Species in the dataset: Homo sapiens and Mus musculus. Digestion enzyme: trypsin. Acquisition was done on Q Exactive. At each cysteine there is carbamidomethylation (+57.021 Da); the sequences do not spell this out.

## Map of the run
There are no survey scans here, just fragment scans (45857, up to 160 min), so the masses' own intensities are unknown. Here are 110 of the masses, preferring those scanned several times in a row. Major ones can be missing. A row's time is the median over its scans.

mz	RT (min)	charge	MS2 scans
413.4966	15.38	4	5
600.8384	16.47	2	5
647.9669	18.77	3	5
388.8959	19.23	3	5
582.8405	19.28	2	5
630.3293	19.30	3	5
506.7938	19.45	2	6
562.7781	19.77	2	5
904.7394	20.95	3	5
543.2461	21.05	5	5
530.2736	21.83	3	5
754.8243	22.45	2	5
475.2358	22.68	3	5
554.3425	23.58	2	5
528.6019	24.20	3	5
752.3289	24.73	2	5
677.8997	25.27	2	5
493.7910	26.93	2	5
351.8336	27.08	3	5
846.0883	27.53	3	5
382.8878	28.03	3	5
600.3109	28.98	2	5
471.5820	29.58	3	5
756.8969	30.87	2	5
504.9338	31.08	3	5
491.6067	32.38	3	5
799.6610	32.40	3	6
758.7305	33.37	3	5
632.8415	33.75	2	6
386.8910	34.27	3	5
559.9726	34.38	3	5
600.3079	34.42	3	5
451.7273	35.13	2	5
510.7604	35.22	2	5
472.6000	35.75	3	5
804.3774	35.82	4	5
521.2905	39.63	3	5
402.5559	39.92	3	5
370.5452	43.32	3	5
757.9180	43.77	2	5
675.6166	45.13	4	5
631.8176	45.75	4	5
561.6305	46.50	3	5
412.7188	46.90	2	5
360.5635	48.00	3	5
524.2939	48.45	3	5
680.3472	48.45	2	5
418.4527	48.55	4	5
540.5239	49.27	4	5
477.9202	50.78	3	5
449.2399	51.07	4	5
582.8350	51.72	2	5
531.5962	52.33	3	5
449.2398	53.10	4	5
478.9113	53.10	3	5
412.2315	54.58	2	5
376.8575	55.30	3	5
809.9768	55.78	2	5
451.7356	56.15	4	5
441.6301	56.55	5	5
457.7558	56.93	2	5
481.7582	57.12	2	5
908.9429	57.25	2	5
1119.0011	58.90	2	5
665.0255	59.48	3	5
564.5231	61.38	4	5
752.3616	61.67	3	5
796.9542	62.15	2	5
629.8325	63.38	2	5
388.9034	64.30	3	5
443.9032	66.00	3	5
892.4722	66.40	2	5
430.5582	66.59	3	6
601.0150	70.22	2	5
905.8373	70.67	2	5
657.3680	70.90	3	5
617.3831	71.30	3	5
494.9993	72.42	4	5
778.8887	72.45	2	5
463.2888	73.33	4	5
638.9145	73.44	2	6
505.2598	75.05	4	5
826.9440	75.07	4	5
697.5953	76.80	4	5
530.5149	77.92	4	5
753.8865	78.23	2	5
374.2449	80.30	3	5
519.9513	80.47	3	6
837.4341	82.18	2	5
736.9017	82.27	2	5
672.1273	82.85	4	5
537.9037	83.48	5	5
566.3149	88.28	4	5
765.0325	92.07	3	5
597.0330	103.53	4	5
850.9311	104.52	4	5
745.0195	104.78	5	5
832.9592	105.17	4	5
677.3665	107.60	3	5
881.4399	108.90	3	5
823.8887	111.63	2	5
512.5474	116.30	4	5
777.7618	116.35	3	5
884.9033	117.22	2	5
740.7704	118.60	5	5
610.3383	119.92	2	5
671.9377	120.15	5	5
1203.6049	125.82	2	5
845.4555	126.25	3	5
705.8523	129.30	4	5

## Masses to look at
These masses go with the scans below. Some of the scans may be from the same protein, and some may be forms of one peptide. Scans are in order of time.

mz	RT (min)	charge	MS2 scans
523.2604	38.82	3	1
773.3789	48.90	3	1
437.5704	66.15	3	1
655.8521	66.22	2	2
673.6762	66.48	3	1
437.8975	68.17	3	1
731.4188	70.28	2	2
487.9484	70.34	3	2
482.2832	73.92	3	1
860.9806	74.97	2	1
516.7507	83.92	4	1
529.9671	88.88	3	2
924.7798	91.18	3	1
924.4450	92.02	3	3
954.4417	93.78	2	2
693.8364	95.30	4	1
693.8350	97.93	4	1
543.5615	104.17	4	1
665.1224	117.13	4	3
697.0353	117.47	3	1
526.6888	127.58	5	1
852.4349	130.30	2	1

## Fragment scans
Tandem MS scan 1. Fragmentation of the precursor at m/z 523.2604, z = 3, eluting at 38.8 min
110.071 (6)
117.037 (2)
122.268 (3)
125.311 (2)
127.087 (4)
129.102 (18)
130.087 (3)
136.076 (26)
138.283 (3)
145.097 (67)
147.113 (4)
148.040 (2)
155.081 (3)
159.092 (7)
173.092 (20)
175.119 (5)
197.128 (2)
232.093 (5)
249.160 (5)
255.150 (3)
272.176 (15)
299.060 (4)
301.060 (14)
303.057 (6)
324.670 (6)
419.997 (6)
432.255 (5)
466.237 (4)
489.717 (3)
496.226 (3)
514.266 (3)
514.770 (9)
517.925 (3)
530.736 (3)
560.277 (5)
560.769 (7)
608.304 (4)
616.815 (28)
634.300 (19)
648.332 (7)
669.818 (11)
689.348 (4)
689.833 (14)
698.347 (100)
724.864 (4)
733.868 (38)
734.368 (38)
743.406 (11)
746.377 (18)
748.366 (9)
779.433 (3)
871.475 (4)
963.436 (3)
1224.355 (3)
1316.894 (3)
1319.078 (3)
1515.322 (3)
What it could be:
  TAYLRAEDSEREK, 99%
Fragment assignments: 129.102: y1-H2O, 130.087: y1-NH3, 136.076: imm(Y), 145.097: a2, 147.113: y1, 155.081: b2-H2O, 173.092: b2, 324.670: y5++, 432.255: y3, 560.277: y9++, 608.304: y10-NH3++, 616.815: y10++, 648.332: y5, 689.348: y11-H2O++, 689.833: y11-NH3++, 698.347: y11++, 724.864: y12-H2O++, 733.868: y12++, 734.368: y12++ M+1, 963.436: y8

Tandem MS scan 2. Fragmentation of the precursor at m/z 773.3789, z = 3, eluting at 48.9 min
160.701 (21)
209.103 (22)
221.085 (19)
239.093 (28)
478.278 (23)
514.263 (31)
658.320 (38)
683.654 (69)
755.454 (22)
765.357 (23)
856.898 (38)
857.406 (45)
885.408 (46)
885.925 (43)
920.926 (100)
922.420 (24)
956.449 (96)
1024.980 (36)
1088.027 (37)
What it could be:
  GLVHAAGPGQDSGSQAGSPPTRDR, 90%
Fragment assignments: 209.103: int. HA, 478.278: b5, 658.320: y13++, 683.654: y21+++, 856.898: y17++, 857.406: y17++ M+1, 885.408: y18++, 920.926: y19++, 956.449: y20++, 1024.980: y21++

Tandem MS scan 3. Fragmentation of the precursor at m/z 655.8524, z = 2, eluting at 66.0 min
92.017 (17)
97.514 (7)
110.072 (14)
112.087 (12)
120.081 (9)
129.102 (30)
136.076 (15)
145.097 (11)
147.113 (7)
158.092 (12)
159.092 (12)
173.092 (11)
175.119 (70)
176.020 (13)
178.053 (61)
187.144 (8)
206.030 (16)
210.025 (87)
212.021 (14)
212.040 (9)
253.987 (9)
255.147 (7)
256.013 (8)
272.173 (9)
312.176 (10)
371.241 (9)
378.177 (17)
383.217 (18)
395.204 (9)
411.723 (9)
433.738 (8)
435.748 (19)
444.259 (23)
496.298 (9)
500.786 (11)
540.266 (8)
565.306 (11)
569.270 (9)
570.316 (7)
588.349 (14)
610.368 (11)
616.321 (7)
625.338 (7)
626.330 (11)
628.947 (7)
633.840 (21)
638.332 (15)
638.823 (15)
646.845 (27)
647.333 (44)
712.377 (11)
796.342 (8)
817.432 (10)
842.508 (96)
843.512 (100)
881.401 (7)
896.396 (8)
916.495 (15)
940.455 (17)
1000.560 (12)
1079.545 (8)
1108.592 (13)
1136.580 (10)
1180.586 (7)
What it could be:
  LTRNNFAVGYR, 99%
Fragment assignments: 112.087: imm(R-NH3), 120.081: imm(F), 136.076: imm(Y), 158.092: y1-NH3, 175.119: y1, 187.144: a2, 371.241: b3, 378.177: y3-NH3, 395.204: y3, 540.266: y9-NH3++, 565.306: y5, 646.845: prec-H2O++, 647.333: prec-NH3++, 712.377: y6, 817.432: b7, 916.495: b8, 940.455: y8, 1079.545: y9-NH3, 1108.592: a10, 1136.580: b10, 1180.586: y10-NH3

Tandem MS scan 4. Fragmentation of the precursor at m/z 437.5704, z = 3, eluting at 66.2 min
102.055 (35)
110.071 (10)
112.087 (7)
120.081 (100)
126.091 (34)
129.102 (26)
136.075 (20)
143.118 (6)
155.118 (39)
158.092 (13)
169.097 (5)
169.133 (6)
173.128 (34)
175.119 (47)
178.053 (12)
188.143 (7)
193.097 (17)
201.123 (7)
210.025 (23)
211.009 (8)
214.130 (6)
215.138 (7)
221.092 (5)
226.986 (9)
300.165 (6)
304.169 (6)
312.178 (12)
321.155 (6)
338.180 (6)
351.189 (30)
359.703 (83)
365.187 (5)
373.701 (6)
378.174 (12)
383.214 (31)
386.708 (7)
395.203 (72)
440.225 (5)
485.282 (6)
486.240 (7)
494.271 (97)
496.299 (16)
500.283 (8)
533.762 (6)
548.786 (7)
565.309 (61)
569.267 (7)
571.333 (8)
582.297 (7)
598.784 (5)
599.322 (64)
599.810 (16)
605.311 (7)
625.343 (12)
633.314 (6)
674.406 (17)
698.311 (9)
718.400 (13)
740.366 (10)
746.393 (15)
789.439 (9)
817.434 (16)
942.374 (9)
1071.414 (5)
Same neutral mass as scan 3, at another charge and at about the same time. Recurring here: scan 3's b7, y1, y3 and y5.
What it could be:
  LTRNNFAVGYR, 99%
Fragment assignments: 112.087: imm(R-NH3), 120.081: imm(F), 136.075: imm(Y), 158.092: y1-NH3, 175.119: y1, 193.097: int. GY-CO, 215.138: b2, 221.092: int. GY, 300.165: b5++, 321.155: y2-NH3, 338.180: y2, 365.187: b6-NH3++, 373.701: b6++, 378.174: y3-NH3, 395.203: y3, 485.282: b4, 486.240: int. TRNN, 494.271: y4, 548.786: y9++, 565.309: y5, 571.333: a5, 582.297: b5-NH3, 599.322: b5, 718.400: a6, 746.393: b6, 789.439: a7, 817.434: b7

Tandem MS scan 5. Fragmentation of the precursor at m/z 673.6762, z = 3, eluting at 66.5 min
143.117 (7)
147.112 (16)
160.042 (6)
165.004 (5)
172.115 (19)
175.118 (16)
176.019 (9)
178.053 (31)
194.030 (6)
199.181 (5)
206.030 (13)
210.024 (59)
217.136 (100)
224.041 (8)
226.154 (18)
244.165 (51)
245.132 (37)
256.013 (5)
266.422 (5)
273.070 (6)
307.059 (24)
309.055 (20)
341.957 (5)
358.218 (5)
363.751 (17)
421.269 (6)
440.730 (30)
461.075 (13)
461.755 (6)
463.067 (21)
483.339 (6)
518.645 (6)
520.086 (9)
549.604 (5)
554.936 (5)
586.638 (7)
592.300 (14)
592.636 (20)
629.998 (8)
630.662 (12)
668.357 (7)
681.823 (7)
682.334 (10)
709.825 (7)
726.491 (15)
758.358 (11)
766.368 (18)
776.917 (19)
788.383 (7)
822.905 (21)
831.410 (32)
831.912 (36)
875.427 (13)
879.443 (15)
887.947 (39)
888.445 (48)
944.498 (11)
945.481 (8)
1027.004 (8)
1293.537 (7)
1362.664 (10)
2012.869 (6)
What it could be:
  MLLGNKCDMDDKRVVPK, 99%
Fragment assignments: 147.112: y1, 217.136: a2, 226.154: y2-H2O, 244.165: y2, 245.132: b2, 358.218: b3, 363.751: y6++, 421.269: y7++, 483.339: int. KRVV, 592.300: y15+++, 592.636: y15+++ M+1, 629.998: y16+++, 681.823: y11++, 726.491: y6, 822.905: y14-NH3++, 831.410: y14++, 831.912: y14++ M+1, 879.443: b15-H2O++, 887.947: y15++, 888.445: b15++, 944.498: y16++, 1293.537: b11, 1362.664: y11

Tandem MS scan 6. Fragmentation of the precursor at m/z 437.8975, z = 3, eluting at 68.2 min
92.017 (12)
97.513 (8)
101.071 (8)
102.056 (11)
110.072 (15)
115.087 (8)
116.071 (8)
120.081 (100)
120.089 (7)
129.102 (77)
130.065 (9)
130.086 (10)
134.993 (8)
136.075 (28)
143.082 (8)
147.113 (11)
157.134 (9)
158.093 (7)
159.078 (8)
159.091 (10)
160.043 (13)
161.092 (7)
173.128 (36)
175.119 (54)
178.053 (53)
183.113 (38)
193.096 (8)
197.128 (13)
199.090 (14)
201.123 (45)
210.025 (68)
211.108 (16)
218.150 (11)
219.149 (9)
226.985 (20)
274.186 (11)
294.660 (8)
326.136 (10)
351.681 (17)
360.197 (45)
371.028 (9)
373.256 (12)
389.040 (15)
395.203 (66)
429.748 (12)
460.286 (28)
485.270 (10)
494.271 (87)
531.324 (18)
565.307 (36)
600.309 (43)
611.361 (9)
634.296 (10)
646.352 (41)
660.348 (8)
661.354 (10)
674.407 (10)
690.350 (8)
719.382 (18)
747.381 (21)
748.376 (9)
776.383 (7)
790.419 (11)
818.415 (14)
Against scan 3, this peptide measures about 0.98 Da heavier. Recurring here: that scan's y1, y3 and y5. Moved by the same mass: that scan's b7 to 818.415.
What it could be:
  LTRNN(deam)FAVGYR, 60%
  LTRN(deam)NFAVGYR, 35%
Localization is not certain.
Fragment assignments (best match): 120.081: imm(F), 136.075: imm(Y), 158.093: y1-NH3, 175.119: y1, 197.128: b2-H2O, 395.203: y3, 494.271: y4, 565.307: y5, 600.309: b5, 719.382: a6, 747.381: b6, 790.419: a7, 818.415: b7

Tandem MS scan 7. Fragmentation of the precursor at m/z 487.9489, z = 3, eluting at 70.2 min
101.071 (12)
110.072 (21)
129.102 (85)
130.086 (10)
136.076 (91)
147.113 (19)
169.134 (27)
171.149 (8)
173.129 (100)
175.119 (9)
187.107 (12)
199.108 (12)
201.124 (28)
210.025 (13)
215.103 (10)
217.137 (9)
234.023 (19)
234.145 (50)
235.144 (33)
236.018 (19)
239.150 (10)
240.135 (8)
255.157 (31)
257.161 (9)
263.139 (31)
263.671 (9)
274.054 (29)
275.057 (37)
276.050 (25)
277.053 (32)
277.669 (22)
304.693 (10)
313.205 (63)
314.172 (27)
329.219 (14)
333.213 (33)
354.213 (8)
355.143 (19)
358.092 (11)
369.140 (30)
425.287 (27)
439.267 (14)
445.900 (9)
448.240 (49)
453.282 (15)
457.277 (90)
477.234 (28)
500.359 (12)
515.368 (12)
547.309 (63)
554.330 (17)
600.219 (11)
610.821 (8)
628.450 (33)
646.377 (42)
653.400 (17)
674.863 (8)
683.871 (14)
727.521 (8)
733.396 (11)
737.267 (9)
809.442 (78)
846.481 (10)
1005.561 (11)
What it could be:
  TVKQPVYVVDVSK, 99%
Fragment assignments: 101.071: imm(Q), 129.102: y1-H2O, 130.086: y1-NH3, 136.076: imm(Y), 147.113: y1, 173.129: a2, 187.107: int. VS, 201.124: b2, 215.103: int. VD, 234.145: y2, 235.144: int. VY-CO, 257.161: int. KQ, 263.139: int. VY, 277.669: b5++, 314.172: int. VVD, 329.219: b3, 333.213: y3, 354.213: int. KQP, 439.267: b4-H2O, 448.240: y4, 453.282: int. VKQP, 457.277: b4, 477.234: int. YVVD, 547.309: y5, 554.330: b5, 646.377: y6, 653.400: b6, 809.442: y7, 1005.561: y9

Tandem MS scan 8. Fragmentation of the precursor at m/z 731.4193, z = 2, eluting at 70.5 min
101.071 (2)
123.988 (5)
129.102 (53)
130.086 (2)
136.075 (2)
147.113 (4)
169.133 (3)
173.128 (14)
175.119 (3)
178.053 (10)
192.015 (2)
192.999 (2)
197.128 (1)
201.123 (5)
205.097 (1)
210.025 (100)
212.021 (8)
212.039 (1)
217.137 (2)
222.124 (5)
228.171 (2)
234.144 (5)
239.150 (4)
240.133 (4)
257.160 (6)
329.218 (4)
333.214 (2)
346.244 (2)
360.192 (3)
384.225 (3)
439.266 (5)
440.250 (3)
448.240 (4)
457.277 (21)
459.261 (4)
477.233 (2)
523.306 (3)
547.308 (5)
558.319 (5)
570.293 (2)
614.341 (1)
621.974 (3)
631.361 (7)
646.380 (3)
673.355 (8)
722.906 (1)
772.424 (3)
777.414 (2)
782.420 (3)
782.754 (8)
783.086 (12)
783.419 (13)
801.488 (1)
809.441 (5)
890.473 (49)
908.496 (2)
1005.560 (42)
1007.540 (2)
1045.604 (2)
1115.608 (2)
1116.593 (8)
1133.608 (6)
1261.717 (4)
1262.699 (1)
Same neutral mass as scan 7, at another charge and at about the same time. Recurring here: scan 7's y1, y2, y3, y4, y5, y6, y7 and y9.
What it could be:
  TVKQPVYVVDVSK, 99%
Fragment assignments: 101.071: imm(Q), 129.102: y1-H2O, 130.086: y1-NH3, 136.075: imm(Y), 147.113: y1, 173.128: a2, 201.123: b2, 234.144: y2, 329.218: b3, 333.214: y3, 360.192: int. PVY, 439.266: b4-H2O, 440.250: b4-NH3, 448.240: y4, 457.277: b4, 459.261: int. PVYV, 477.233: int. YVVD, 547.308: y5, 631.361: y11++, 646.380: y6, 673.355: int. PVYVVD, 722.906: prec-NH3++, 809.441: y7, 1005.560: y9, 1115.608: y10-H2O, 1116.593: y10-NH3, 1133.608: y10, 1261.717: y11

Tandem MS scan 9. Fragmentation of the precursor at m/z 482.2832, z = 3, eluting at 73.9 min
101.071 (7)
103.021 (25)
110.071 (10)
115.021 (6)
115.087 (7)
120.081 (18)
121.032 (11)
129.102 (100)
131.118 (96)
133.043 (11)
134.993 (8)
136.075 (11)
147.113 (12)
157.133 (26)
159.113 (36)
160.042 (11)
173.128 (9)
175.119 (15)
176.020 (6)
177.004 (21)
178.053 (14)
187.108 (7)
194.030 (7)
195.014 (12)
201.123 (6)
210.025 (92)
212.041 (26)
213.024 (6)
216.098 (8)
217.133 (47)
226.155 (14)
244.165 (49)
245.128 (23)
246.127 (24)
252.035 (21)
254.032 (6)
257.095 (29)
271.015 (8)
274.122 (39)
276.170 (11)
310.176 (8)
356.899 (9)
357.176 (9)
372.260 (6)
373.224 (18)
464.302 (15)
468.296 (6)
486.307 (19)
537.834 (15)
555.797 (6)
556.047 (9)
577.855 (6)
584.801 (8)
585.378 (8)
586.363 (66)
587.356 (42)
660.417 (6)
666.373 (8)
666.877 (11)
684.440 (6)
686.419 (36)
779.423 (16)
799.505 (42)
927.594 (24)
What it could be:
  LCPFKLVSQKPK, 99%
Fragment assignments: 101.071: imm(Q), 120.081: imm(F), 129.102: y1-H2O, 133.043: imm(C(cam)), 147.113: y1, 226.155: y2-H2O, 244.165: y2, 246.127: a2, 274.122: b2, 372.260: y3, 373.224: int. PFK, 464.302: y8++, 486.307: int. PFKL, 537.834: y9++, 577.855: y10-NH3++, 585.378: int. PFKLV, 586.363: y10++, 587.356: y5, 666.373: y11++, 666.877: y11++ M+1, 686.419: y6, 799.505: y7, 927.594: y8

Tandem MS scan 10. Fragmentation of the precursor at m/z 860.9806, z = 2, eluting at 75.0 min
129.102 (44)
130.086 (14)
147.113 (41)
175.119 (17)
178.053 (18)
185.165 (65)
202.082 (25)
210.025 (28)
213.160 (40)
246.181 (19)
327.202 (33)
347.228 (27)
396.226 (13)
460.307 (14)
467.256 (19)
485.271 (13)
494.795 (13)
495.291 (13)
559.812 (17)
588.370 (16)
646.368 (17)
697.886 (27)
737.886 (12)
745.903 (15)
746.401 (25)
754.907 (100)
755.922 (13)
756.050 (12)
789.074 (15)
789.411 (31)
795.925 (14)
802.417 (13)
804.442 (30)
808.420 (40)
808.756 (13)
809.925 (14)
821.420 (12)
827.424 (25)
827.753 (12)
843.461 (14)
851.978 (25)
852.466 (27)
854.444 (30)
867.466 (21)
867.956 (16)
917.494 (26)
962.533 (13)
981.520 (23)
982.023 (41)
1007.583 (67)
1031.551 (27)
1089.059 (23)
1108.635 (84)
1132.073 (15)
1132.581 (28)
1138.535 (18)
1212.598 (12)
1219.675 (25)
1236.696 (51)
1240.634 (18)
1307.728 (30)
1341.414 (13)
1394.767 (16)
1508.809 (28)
What it could be:
  IVNSAQTGSFKQLTVK, 99%
Fragment assignments: 129.102: y1-H2O, 130.086: y1-NH3, 147.113: y1, 185.165: a2, 202.082: int. NS, 213.160: b2, 246.181: y2, 327.202: b3, 347.228: y3, 396.226: b4-H2O, 467.256: b5-H2O, 485.271: b5, 495.291: y9-H2O++, 588.370: y5, 697.886: y13++, 745.903: y14-H2O++, 746.401: y14-H2O++ M+1, 754.907: y14++, 795.925: y15-NH3++, 804.442: y15++, 851.978: prec-H2O++, 852.466: prec-NH3++, 1007.583: y9, 1108.635: y10, 1219.675: y11-NH3, 1236.696: y11, 1307.728: y12, 1394.767: y13, 1508.809: y14

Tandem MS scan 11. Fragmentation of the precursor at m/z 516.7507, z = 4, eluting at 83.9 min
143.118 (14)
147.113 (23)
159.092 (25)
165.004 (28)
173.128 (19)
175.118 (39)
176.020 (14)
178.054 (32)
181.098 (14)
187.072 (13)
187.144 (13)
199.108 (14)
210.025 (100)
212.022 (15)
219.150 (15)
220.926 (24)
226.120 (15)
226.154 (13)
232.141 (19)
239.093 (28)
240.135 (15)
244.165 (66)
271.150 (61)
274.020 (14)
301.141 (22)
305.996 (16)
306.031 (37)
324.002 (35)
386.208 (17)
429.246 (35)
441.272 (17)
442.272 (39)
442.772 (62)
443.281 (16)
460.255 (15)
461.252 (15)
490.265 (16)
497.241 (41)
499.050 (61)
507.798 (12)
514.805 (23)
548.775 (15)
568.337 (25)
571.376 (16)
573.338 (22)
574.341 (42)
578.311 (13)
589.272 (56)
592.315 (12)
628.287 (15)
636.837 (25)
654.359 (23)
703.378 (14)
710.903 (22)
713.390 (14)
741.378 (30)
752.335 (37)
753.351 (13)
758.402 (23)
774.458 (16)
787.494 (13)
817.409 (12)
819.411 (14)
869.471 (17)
What it could be:
  RNPEMLKQWEYCGQPK, 99%
Fragment assignments: 147.113: y1, 159.092: imm(W), 226.154: y2-H2O, 244.165: y2, 271.150: b2, 429.246: y4, 490.265: b8-H2O++, 497.241: b4, 589.272: y5, 592.315: b9++, 628.287: b5, 741.378: b6, 752.335: y6, 869.471: b7

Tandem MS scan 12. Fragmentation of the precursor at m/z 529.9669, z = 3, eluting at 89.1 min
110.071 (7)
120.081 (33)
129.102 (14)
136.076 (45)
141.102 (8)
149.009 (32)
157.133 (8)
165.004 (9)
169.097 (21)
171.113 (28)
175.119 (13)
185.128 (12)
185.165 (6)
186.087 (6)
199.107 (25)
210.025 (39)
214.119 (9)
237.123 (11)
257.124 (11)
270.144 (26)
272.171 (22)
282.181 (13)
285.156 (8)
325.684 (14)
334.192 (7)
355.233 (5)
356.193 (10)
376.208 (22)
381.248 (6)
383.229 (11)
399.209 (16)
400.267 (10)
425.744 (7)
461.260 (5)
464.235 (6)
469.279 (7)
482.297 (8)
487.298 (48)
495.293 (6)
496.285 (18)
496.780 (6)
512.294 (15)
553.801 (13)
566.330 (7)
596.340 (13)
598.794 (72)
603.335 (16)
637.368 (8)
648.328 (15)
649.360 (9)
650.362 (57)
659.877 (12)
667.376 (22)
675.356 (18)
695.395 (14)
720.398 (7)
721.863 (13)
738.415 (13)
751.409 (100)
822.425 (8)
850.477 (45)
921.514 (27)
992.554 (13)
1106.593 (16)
What it could be:
  TPALVNAAVTYSKPR, 99%
Fragment assignments: 136.076: imm(Y), 141.102: int. PA-CO, 157.133: int. AL-CO, 169.097: int. PA, 171.113: a2, 175.119: y1, 185.128: int. AL, 186.087: int. NA, 199.107: b2, 214.119: int. VN, 257.124: int. NAA, 270.144: b3, 272.171: y2, 282.181: int. PAL, 285.156: int. VNA, 325.684: y5++, 355.233: a4, 356.193: int. VNAA, 376.208: y6++, 381.248: int. PALV, 383.229: b4, 400.267: y3, 425.744: y7++, 461.260: y8++, 482.297: b5, 487.298: y4, 495.293: int. PALVN, 496.285: y14+++, 496.780: y9++, 553.801: y10++, 566.330: int. PALVNA, 596.340: b6, 603.335: y11++, 649.360: b7-H2O, 650.362: y5, 659.877: y12++, 667.376: b7, 695.395: y13++, 720.398: b8-H2O, 738.415: b8, 751.409: y6, 850.477: y7, 921.514: y8, 992.554: y9, 1106.593: y10

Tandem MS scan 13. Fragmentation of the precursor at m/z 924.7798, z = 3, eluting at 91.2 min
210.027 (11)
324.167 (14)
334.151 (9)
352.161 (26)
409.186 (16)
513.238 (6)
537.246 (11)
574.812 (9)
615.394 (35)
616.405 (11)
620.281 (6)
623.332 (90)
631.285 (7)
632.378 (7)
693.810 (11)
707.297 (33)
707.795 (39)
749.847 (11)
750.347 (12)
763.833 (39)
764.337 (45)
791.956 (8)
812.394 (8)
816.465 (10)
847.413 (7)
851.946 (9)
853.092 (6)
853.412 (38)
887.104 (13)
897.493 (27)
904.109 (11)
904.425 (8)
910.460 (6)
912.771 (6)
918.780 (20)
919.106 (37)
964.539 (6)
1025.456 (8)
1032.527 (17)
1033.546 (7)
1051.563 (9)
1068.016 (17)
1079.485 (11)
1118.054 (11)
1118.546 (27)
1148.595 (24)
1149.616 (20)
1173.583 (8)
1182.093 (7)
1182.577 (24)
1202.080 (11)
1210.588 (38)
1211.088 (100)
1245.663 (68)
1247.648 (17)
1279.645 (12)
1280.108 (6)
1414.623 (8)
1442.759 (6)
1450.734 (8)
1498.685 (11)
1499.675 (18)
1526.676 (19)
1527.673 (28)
What it could be: no confident match

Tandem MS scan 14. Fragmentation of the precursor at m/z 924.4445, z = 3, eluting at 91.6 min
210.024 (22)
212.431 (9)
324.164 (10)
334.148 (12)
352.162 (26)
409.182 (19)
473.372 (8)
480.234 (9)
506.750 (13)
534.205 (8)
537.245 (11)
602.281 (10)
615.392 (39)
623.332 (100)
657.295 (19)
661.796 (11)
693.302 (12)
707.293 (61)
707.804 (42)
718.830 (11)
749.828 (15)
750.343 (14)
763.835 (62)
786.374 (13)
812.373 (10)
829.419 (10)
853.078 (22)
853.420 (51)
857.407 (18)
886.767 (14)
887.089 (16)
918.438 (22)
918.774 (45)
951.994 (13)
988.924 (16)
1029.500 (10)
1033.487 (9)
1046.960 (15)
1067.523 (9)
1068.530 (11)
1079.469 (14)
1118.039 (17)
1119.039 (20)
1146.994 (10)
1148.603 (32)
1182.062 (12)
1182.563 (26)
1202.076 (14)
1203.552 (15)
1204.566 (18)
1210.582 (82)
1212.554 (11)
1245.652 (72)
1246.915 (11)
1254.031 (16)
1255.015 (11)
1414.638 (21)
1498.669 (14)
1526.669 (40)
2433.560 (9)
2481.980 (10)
What it could be:
  (ac)-ATHGQTCARPMCIPPSYADLGKAAR, 90%
Fragment assignments: 324.164: a3, 334.148: b3-H2O, 352.162: b3, 409.182: b4, 537.245: b5, 615.392: y6, 623.332: y12++, 707.293: b12++, 763.835: b13++, 812.373: b14++, 853.078: y23+++, 853.420: y23+++ M+1, 918.438: prec-H2O+++, 918.774: prec-NH3+++, 951.994: y17++, 1067.523: y19++, 1118.039: y20++, 1148.603: y11, 1182.062: y21++, 1182.563: y21++ M+1, 1202.076: y22-NH3++, 1210.582: y22++, 1245.652: y12, 1498.669: a13, 1526.669: b13

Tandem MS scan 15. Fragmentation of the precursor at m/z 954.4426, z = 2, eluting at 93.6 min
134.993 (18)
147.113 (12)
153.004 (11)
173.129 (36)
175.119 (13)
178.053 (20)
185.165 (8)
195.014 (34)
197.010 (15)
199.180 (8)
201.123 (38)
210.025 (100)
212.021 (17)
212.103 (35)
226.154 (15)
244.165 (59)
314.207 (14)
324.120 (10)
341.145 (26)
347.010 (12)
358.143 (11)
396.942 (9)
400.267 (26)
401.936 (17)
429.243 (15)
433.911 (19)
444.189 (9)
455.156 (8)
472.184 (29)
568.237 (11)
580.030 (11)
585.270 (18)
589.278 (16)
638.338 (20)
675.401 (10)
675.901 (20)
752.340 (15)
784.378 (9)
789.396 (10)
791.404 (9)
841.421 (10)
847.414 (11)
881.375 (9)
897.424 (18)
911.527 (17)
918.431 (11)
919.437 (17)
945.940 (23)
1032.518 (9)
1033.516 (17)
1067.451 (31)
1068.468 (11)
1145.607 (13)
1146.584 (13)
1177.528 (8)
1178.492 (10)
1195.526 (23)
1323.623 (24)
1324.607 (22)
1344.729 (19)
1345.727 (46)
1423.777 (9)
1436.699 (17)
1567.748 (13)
Against scan 11, this peptide measures about 156.10 Da lighter. Recurring here: that scan's y1, y2, y4, y5 and y6. Shifted by that mass: scan 11's b4 to 341.145 (b3 here), b5 to 472.184 (b4 here), b6 to 585.270 (b5 here).
What it could be:
  NPEMLKQWEYCGQPK, 99%
Fragment assignments: 147.113: y1, 212.103: b2, 226.154: y2-H2O, 244.165: y2, 324.120: b3-NH3, 341.145: b3, 358.143: int. PEM, 429.243: y4, 444.189: a4, 455.156: b4-NH3, 472.184: b4, 568.237: b5-NH3, 585.270: b5, 589.278: y5, 752.340: y6, 784.378: y12++, 841.421: b7, 881.375: y7, 897.424: y14++, 945.940: prec-NH3++, 1067.451: y8, 1177.528: y9-H2O, 1178.492: y9-NH3, 1195.526: y9, 1323.623: y10, 1436.699: y11, 1567.748: y12

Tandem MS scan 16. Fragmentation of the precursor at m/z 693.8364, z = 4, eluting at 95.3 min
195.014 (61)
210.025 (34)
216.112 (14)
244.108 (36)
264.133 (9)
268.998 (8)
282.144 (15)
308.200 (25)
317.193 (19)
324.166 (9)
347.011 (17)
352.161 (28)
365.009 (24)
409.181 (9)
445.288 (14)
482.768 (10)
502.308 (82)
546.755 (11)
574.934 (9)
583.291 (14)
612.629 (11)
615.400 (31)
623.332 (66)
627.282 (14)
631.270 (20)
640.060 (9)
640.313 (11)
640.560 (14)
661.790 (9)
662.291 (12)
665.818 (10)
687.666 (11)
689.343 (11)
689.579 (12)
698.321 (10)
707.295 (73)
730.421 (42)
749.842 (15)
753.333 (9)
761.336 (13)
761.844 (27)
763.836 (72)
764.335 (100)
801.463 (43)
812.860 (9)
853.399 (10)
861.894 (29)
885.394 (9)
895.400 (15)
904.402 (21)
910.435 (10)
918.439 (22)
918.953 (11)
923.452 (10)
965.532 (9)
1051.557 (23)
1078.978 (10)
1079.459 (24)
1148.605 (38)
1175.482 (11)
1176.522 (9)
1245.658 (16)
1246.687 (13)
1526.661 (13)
What it could be: no peptide assigned

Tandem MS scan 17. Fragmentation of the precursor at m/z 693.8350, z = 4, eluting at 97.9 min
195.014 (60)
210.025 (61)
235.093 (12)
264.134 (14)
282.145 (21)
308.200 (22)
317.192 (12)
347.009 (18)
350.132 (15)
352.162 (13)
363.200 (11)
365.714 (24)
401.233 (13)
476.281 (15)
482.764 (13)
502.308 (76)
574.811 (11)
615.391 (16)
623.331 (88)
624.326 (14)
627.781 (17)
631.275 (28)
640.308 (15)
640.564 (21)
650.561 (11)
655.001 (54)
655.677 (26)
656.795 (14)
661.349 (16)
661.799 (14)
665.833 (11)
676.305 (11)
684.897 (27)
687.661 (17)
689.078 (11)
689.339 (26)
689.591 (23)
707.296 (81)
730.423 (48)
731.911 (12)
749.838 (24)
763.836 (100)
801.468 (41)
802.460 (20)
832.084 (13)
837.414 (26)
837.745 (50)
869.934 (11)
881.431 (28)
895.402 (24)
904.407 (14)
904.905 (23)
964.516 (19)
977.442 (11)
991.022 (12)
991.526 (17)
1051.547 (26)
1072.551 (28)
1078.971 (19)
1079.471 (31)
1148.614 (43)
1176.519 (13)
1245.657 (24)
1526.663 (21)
What it could be: no confident match

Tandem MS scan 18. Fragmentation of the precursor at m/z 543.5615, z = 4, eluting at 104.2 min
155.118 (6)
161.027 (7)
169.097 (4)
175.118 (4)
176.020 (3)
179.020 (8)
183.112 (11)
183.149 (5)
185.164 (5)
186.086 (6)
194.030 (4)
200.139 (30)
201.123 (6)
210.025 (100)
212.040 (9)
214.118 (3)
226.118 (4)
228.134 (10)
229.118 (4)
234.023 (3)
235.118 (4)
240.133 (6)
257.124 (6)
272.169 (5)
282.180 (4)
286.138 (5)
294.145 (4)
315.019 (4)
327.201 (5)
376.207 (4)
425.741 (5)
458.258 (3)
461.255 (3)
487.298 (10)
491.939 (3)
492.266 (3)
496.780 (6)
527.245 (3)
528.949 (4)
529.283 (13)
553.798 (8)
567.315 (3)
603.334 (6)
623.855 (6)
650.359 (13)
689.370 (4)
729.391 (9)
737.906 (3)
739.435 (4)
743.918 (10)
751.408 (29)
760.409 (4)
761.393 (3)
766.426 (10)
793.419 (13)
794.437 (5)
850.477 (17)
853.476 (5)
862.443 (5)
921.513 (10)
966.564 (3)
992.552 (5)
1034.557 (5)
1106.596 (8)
Relative to scan 12, the neutral mass is about 583.34 Da heavier. The peaks in common include that scan's y7++, y8, y8++, y9, y9++, y10, y10++ and y11++. Shifted by that mass: scan 12's b3 to 853.476 (b8 here), b4 to 966.564 (b9 here).
What it could be:
  NLVEKTPALVNAAVTYSKPR, 99%
Fragment assignments: 175.118: y1, 200.139: a2, 228.134: b2, 257.124: int. NAA, 272.169: y2, 282.180: int. PAL, 327.201: b3, 376.207: y6++, 425.741: y7++, 458.258: int. VEKT, 461.255: y8++, 487.298: y4, 496.780: y9++, 553.798: y10++, 567.315: b5-NH3, 603.334: y11++, 650.359: y5, 743.918: y14++, 751.408: y6, 794.437: y15++, 850.477: y7, 853.476: b8, 921.513: y8, 966.564: b9, 992.552: y9, 1106.596: y10

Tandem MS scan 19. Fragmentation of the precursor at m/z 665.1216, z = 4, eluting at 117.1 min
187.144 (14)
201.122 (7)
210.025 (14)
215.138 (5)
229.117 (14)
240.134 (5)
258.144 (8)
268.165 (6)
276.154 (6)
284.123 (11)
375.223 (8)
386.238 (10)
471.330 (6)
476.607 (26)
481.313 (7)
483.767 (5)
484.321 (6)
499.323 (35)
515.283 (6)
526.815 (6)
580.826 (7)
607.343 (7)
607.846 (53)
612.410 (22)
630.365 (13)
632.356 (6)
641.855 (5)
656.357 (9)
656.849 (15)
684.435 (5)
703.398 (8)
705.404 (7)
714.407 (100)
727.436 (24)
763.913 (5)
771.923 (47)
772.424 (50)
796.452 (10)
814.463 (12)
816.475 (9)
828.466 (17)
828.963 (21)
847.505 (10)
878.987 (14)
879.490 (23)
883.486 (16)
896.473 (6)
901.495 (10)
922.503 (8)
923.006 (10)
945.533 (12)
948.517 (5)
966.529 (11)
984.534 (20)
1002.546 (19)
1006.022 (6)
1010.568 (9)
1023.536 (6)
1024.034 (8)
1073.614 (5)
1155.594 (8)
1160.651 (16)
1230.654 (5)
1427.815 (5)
What it could be:
  KGSLLIDSSTIDPAVSKELAKEVEK, 99%
Fragment assignments: 187.144: int. TI-CO, 201.122: int. SL, 215.138: int. TI, 229.117: int. ID, 258.144: y2-H2O, 268.165: int. PAV, 276.154: y2, 284.123: int. DPA, 375.223: y3, 386.238: b4, 471.330: a5, 476.607: y13+++, 481.313: b5-H2O, 499.323: b5, 580.826: y10++, 612.410: b6, 630.365: y11++, 632.356: y5, 703.398: y6, 705.404: y13-H2O++, 714.407: y13++, 727.436: b7, 771.923: y14++, 772.424: y14++ M+1, 796.452: b8-H2O, 814.463: b8, 816.475: y7, 828.466: y15++, 828.963: y15++ M+1, 878.987: y16++, 879.490: y16++ M+1, 883.486: b9-H2O, 901.495: b9, 922.503: y17++, 923.006: y17++ M+1, 945.533: y8, 984.534: b10-H2O, 1002.546: b10, 1023.536: y19++, 1024.034: y19++ M+1, 1073.614: y9, 1160.651: y10, 1230.654: b12, 1427.815: y13

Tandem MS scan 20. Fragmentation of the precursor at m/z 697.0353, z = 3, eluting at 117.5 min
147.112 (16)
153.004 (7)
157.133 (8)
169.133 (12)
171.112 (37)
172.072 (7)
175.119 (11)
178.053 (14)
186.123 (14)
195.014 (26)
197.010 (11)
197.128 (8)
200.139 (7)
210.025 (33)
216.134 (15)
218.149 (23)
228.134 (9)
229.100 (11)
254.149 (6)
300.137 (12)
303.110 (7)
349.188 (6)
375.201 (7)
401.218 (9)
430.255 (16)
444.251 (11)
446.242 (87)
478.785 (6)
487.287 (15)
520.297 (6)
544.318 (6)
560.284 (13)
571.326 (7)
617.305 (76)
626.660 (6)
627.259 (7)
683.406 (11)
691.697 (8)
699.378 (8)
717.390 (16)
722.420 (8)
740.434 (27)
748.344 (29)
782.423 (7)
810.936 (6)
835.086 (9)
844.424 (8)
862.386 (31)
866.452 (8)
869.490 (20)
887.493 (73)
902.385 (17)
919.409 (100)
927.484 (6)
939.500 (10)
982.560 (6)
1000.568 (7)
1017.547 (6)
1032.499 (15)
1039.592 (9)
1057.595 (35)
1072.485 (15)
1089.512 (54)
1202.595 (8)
What it could be:
  VASKTPVGFIGLGNMGNPMAK, 99%
Fragment assignments: 147.112: y1, 169.133: int. PV-CO, 171.112: b2, 172.072: int. GN, 197.128: int. PV, 200.139: y2-H2O, 216.134: int. SK, 218.149: y2, 228.134: int. GLG, 229.100: int. PM, 254.149: int. PVG, 300.137: int. PMA, 303.110: int. GNM, 349.188: y3, 375.201: int. GFIG, 401.218: int. PVGF, 444.251: b9++, 446.242: y4, 487.287: b5, 520.297: b11-H2O++, 560.284: y5, 571.326: int. PVGFIG, 617.305: y6, 683.406: b7, 722.420: b8-H2O, 740.434: b8, 748.344: y7, 862.386: y8, 869.490: b9-H2O, 887.493: b9, 902.385: y9-NH3, 919.409: y9, 982.560: b10-H2O, 1032.499: y10, 1039.592: b11-H2O, 1057.595: b11, 1072.485: y11-NH3, 1089.512: y11, 1202.595: y12

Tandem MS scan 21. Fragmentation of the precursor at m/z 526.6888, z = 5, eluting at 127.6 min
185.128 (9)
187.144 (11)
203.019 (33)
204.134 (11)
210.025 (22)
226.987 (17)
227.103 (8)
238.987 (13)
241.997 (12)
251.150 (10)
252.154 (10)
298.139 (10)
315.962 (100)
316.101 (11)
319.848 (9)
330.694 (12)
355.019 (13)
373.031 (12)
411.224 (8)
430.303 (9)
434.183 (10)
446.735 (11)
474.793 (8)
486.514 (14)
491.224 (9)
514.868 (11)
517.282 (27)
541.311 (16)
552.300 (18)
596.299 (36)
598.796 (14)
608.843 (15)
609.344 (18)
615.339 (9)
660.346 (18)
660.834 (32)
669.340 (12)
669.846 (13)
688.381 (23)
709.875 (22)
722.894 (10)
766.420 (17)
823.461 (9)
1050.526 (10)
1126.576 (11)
What it could be:
  VVRDAFPEAIIVKPSDIFGREDR, 90%
Fragment assignments: 446.735: y7++, 541.311: b5, 596.299: y10++, 660.346: y11++, 688.381: b6, 709.875: y12++, 766.420: y13++

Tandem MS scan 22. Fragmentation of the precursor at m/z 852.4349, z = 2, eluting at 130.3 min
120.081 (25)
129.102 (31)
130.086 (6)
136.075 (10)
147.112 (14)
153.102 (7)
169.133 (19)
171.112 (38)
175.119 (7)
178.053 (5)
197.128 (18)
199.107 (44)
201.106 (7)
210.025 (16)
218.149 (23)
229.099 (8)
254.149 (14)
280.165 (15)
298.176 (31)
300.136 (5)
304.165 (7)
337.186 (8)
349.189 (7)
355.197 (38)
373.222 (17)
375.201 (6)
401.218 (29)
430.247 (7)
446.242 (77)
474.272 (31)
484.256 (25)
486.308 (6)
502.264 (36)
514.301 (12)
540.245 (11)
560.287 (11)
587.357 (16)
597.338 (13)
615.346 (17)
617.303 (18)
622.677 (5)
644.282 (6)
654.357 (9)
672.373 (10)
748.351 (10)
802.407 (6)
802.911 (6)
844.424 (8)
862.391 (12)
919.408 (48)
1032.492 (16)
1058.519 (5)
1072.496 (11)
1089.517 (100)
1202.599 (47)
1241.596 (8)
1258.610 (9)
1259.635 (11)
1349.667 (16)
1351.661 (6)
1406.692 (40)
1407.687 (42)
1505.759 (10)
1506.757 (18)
Against scan 20, the neutral mass is about 385.23 Da lighter. Shared peaks include that scan's y5, y6, y7, y8, y9, y10, y11 and y12. Shifted by that mass: scan 20's b7 to 298.176 (b3 here), b8 to 355.197 (b4 here), b9 to 502.264 (b5 here), b11 to 672.373 (b7 here).
What it could be:
  TPVGFIGLGNMGNPMAK, 99%
Fragment assignments: 120.081: imm(F), 129.102: y1-H2O, 130.086: y1-NH3, 147.112: y1, 169.133: int. PV-CO, 171.112: a2, 197.128: int. PV, 199.107: b2, 201.106: int. PM-CO, 218.149: y2, 229.099: int. PM, 254.149: int. PVG, 280.165: b3-H2O, 298.176: b3, 300.136: int. PMA, 304.165: int. VGF, 337.186: b4-H2O, 349.189: y3, 355.197: b4, 375.201: int. GFIG, 401.218: int. PVGF, 446.242: y4, 474.272: a5, 484.256: b5-H2O, 502.264: b5, 514.301: int. PVGFI, 560.287: y5, 587.357: a6, 597.338: b6-H2O, 615.346: b6, 617.303: y6, 654.357: b7-H2O, 672.373: b7, 748.351: y7, 862.391: y8, 919.408: y9, 1032.492: y10, 1072.496: y11-NH3, 1089.517: y11, 1202.599: y12, 1241.596: b13-NH3, 1258.610: b13, 1349.667: y13, 1406.692: y14, 1407.687: y14 M+1, 1505.759: y15, 1506.757: y15 M+1

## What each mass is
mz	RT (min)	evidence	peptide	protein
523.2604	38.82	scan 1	TAYLRAEDSEREK	CCDC51
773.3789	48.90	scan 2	GLVHAAGPGQDSGSQAGSPPTRDR	CCDC51
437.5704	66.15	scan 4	LTRNNFAVGYR	VDAC2
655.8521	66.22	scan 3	LTRNNFAVGYR	VDAC2
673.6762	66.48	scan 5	MLLGNKCDMDDKRVVPK	RAB10
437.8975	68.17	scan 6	LTRNN(deam)FAVGYR (site uncertain)	VDAC2
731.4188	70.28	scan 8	TVKQPVYVVDVSK	NDUFA9
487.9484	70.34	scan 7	TVKQPVYVVDVSK	NDUFA9
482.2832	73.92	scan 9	LCPFKLVSQKPK	PRKCSH
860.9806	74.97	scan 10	IVNSAQTGSFKQLTVK	ATP5MG
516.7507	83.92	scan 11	RNPEMLKQWEYCGQPK	PTRH2
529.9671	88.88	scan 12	TPALVNAAVTYSKPR	ATP5MG
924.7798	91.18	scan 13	not assigned	-
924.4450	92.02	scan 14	(ac)-ATHGQTCARPMCIPPSYADLGKAAR	VDAC2
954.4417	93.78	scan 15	NPEMLKQWEYCGQPK	PTRH2
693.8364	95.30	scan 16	not assigned	-
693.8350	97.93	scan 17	not assigned	-
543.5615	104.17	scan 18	NLVEKTPALVNAAVTYSKPR	ATP5MG
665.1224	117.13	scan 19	KGSLLIDSSTIDPAVSKELAKEVEK	HIBADH
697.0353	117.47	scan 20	VASKTPVGFIGLGNMGNPMAK	HIBADH
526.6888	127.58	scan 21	VVRDAFPEAIIVKPSDIFGREDR	NDUFA9
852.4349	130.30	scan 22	TPVGFIGLGNMGNPMAK	HIBADH

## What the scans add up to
- Scans 1 and 2: 2 peptides of Mitochondrial potassium channel (CCDC51, Q96ER9). These scans cover residues 166-178 and 271-294 of its 411 residues.
- Scans 3, 4, 6 and 14: 2 peptides of Non-selective voltage-gated ion channel VDAC2 (VDAC2, P45880). These scans cover residues 2-26 and 175-185 of its 294 residues.
- Scans 7, 8 and 21: 2 peptides of NADH dehydrogenase [ubiquinone] 1 alpha subcomplex subunit 9, mitochondrial (NDUFA9, Q16795). These scans cover residues 190-212 and 235-247 of its 377 residues.
- Scans 10, 12 and 18: 3 peptides of ATP synthase F(0) complex subunit g, mitochondrial (ATP5MG, O75964). These scans cover residues 7-26 and 56-71 of its 103 residues.
- Scans 11 and 15: 2 peptides of Peptidyl-tRNA hydrolase 2, mitochondrial (PTRH2, Q9Y3E5). These scans cover residues 100-115 of its 179 residues.
- Scans 19, 20 and 22: 3 peptides of 3-hydroxyisobutyrate dehydrogenase, mitochondrial (HIBADH, P31937). These scans cover residues 36-56 and 125-149 of its 336 residues.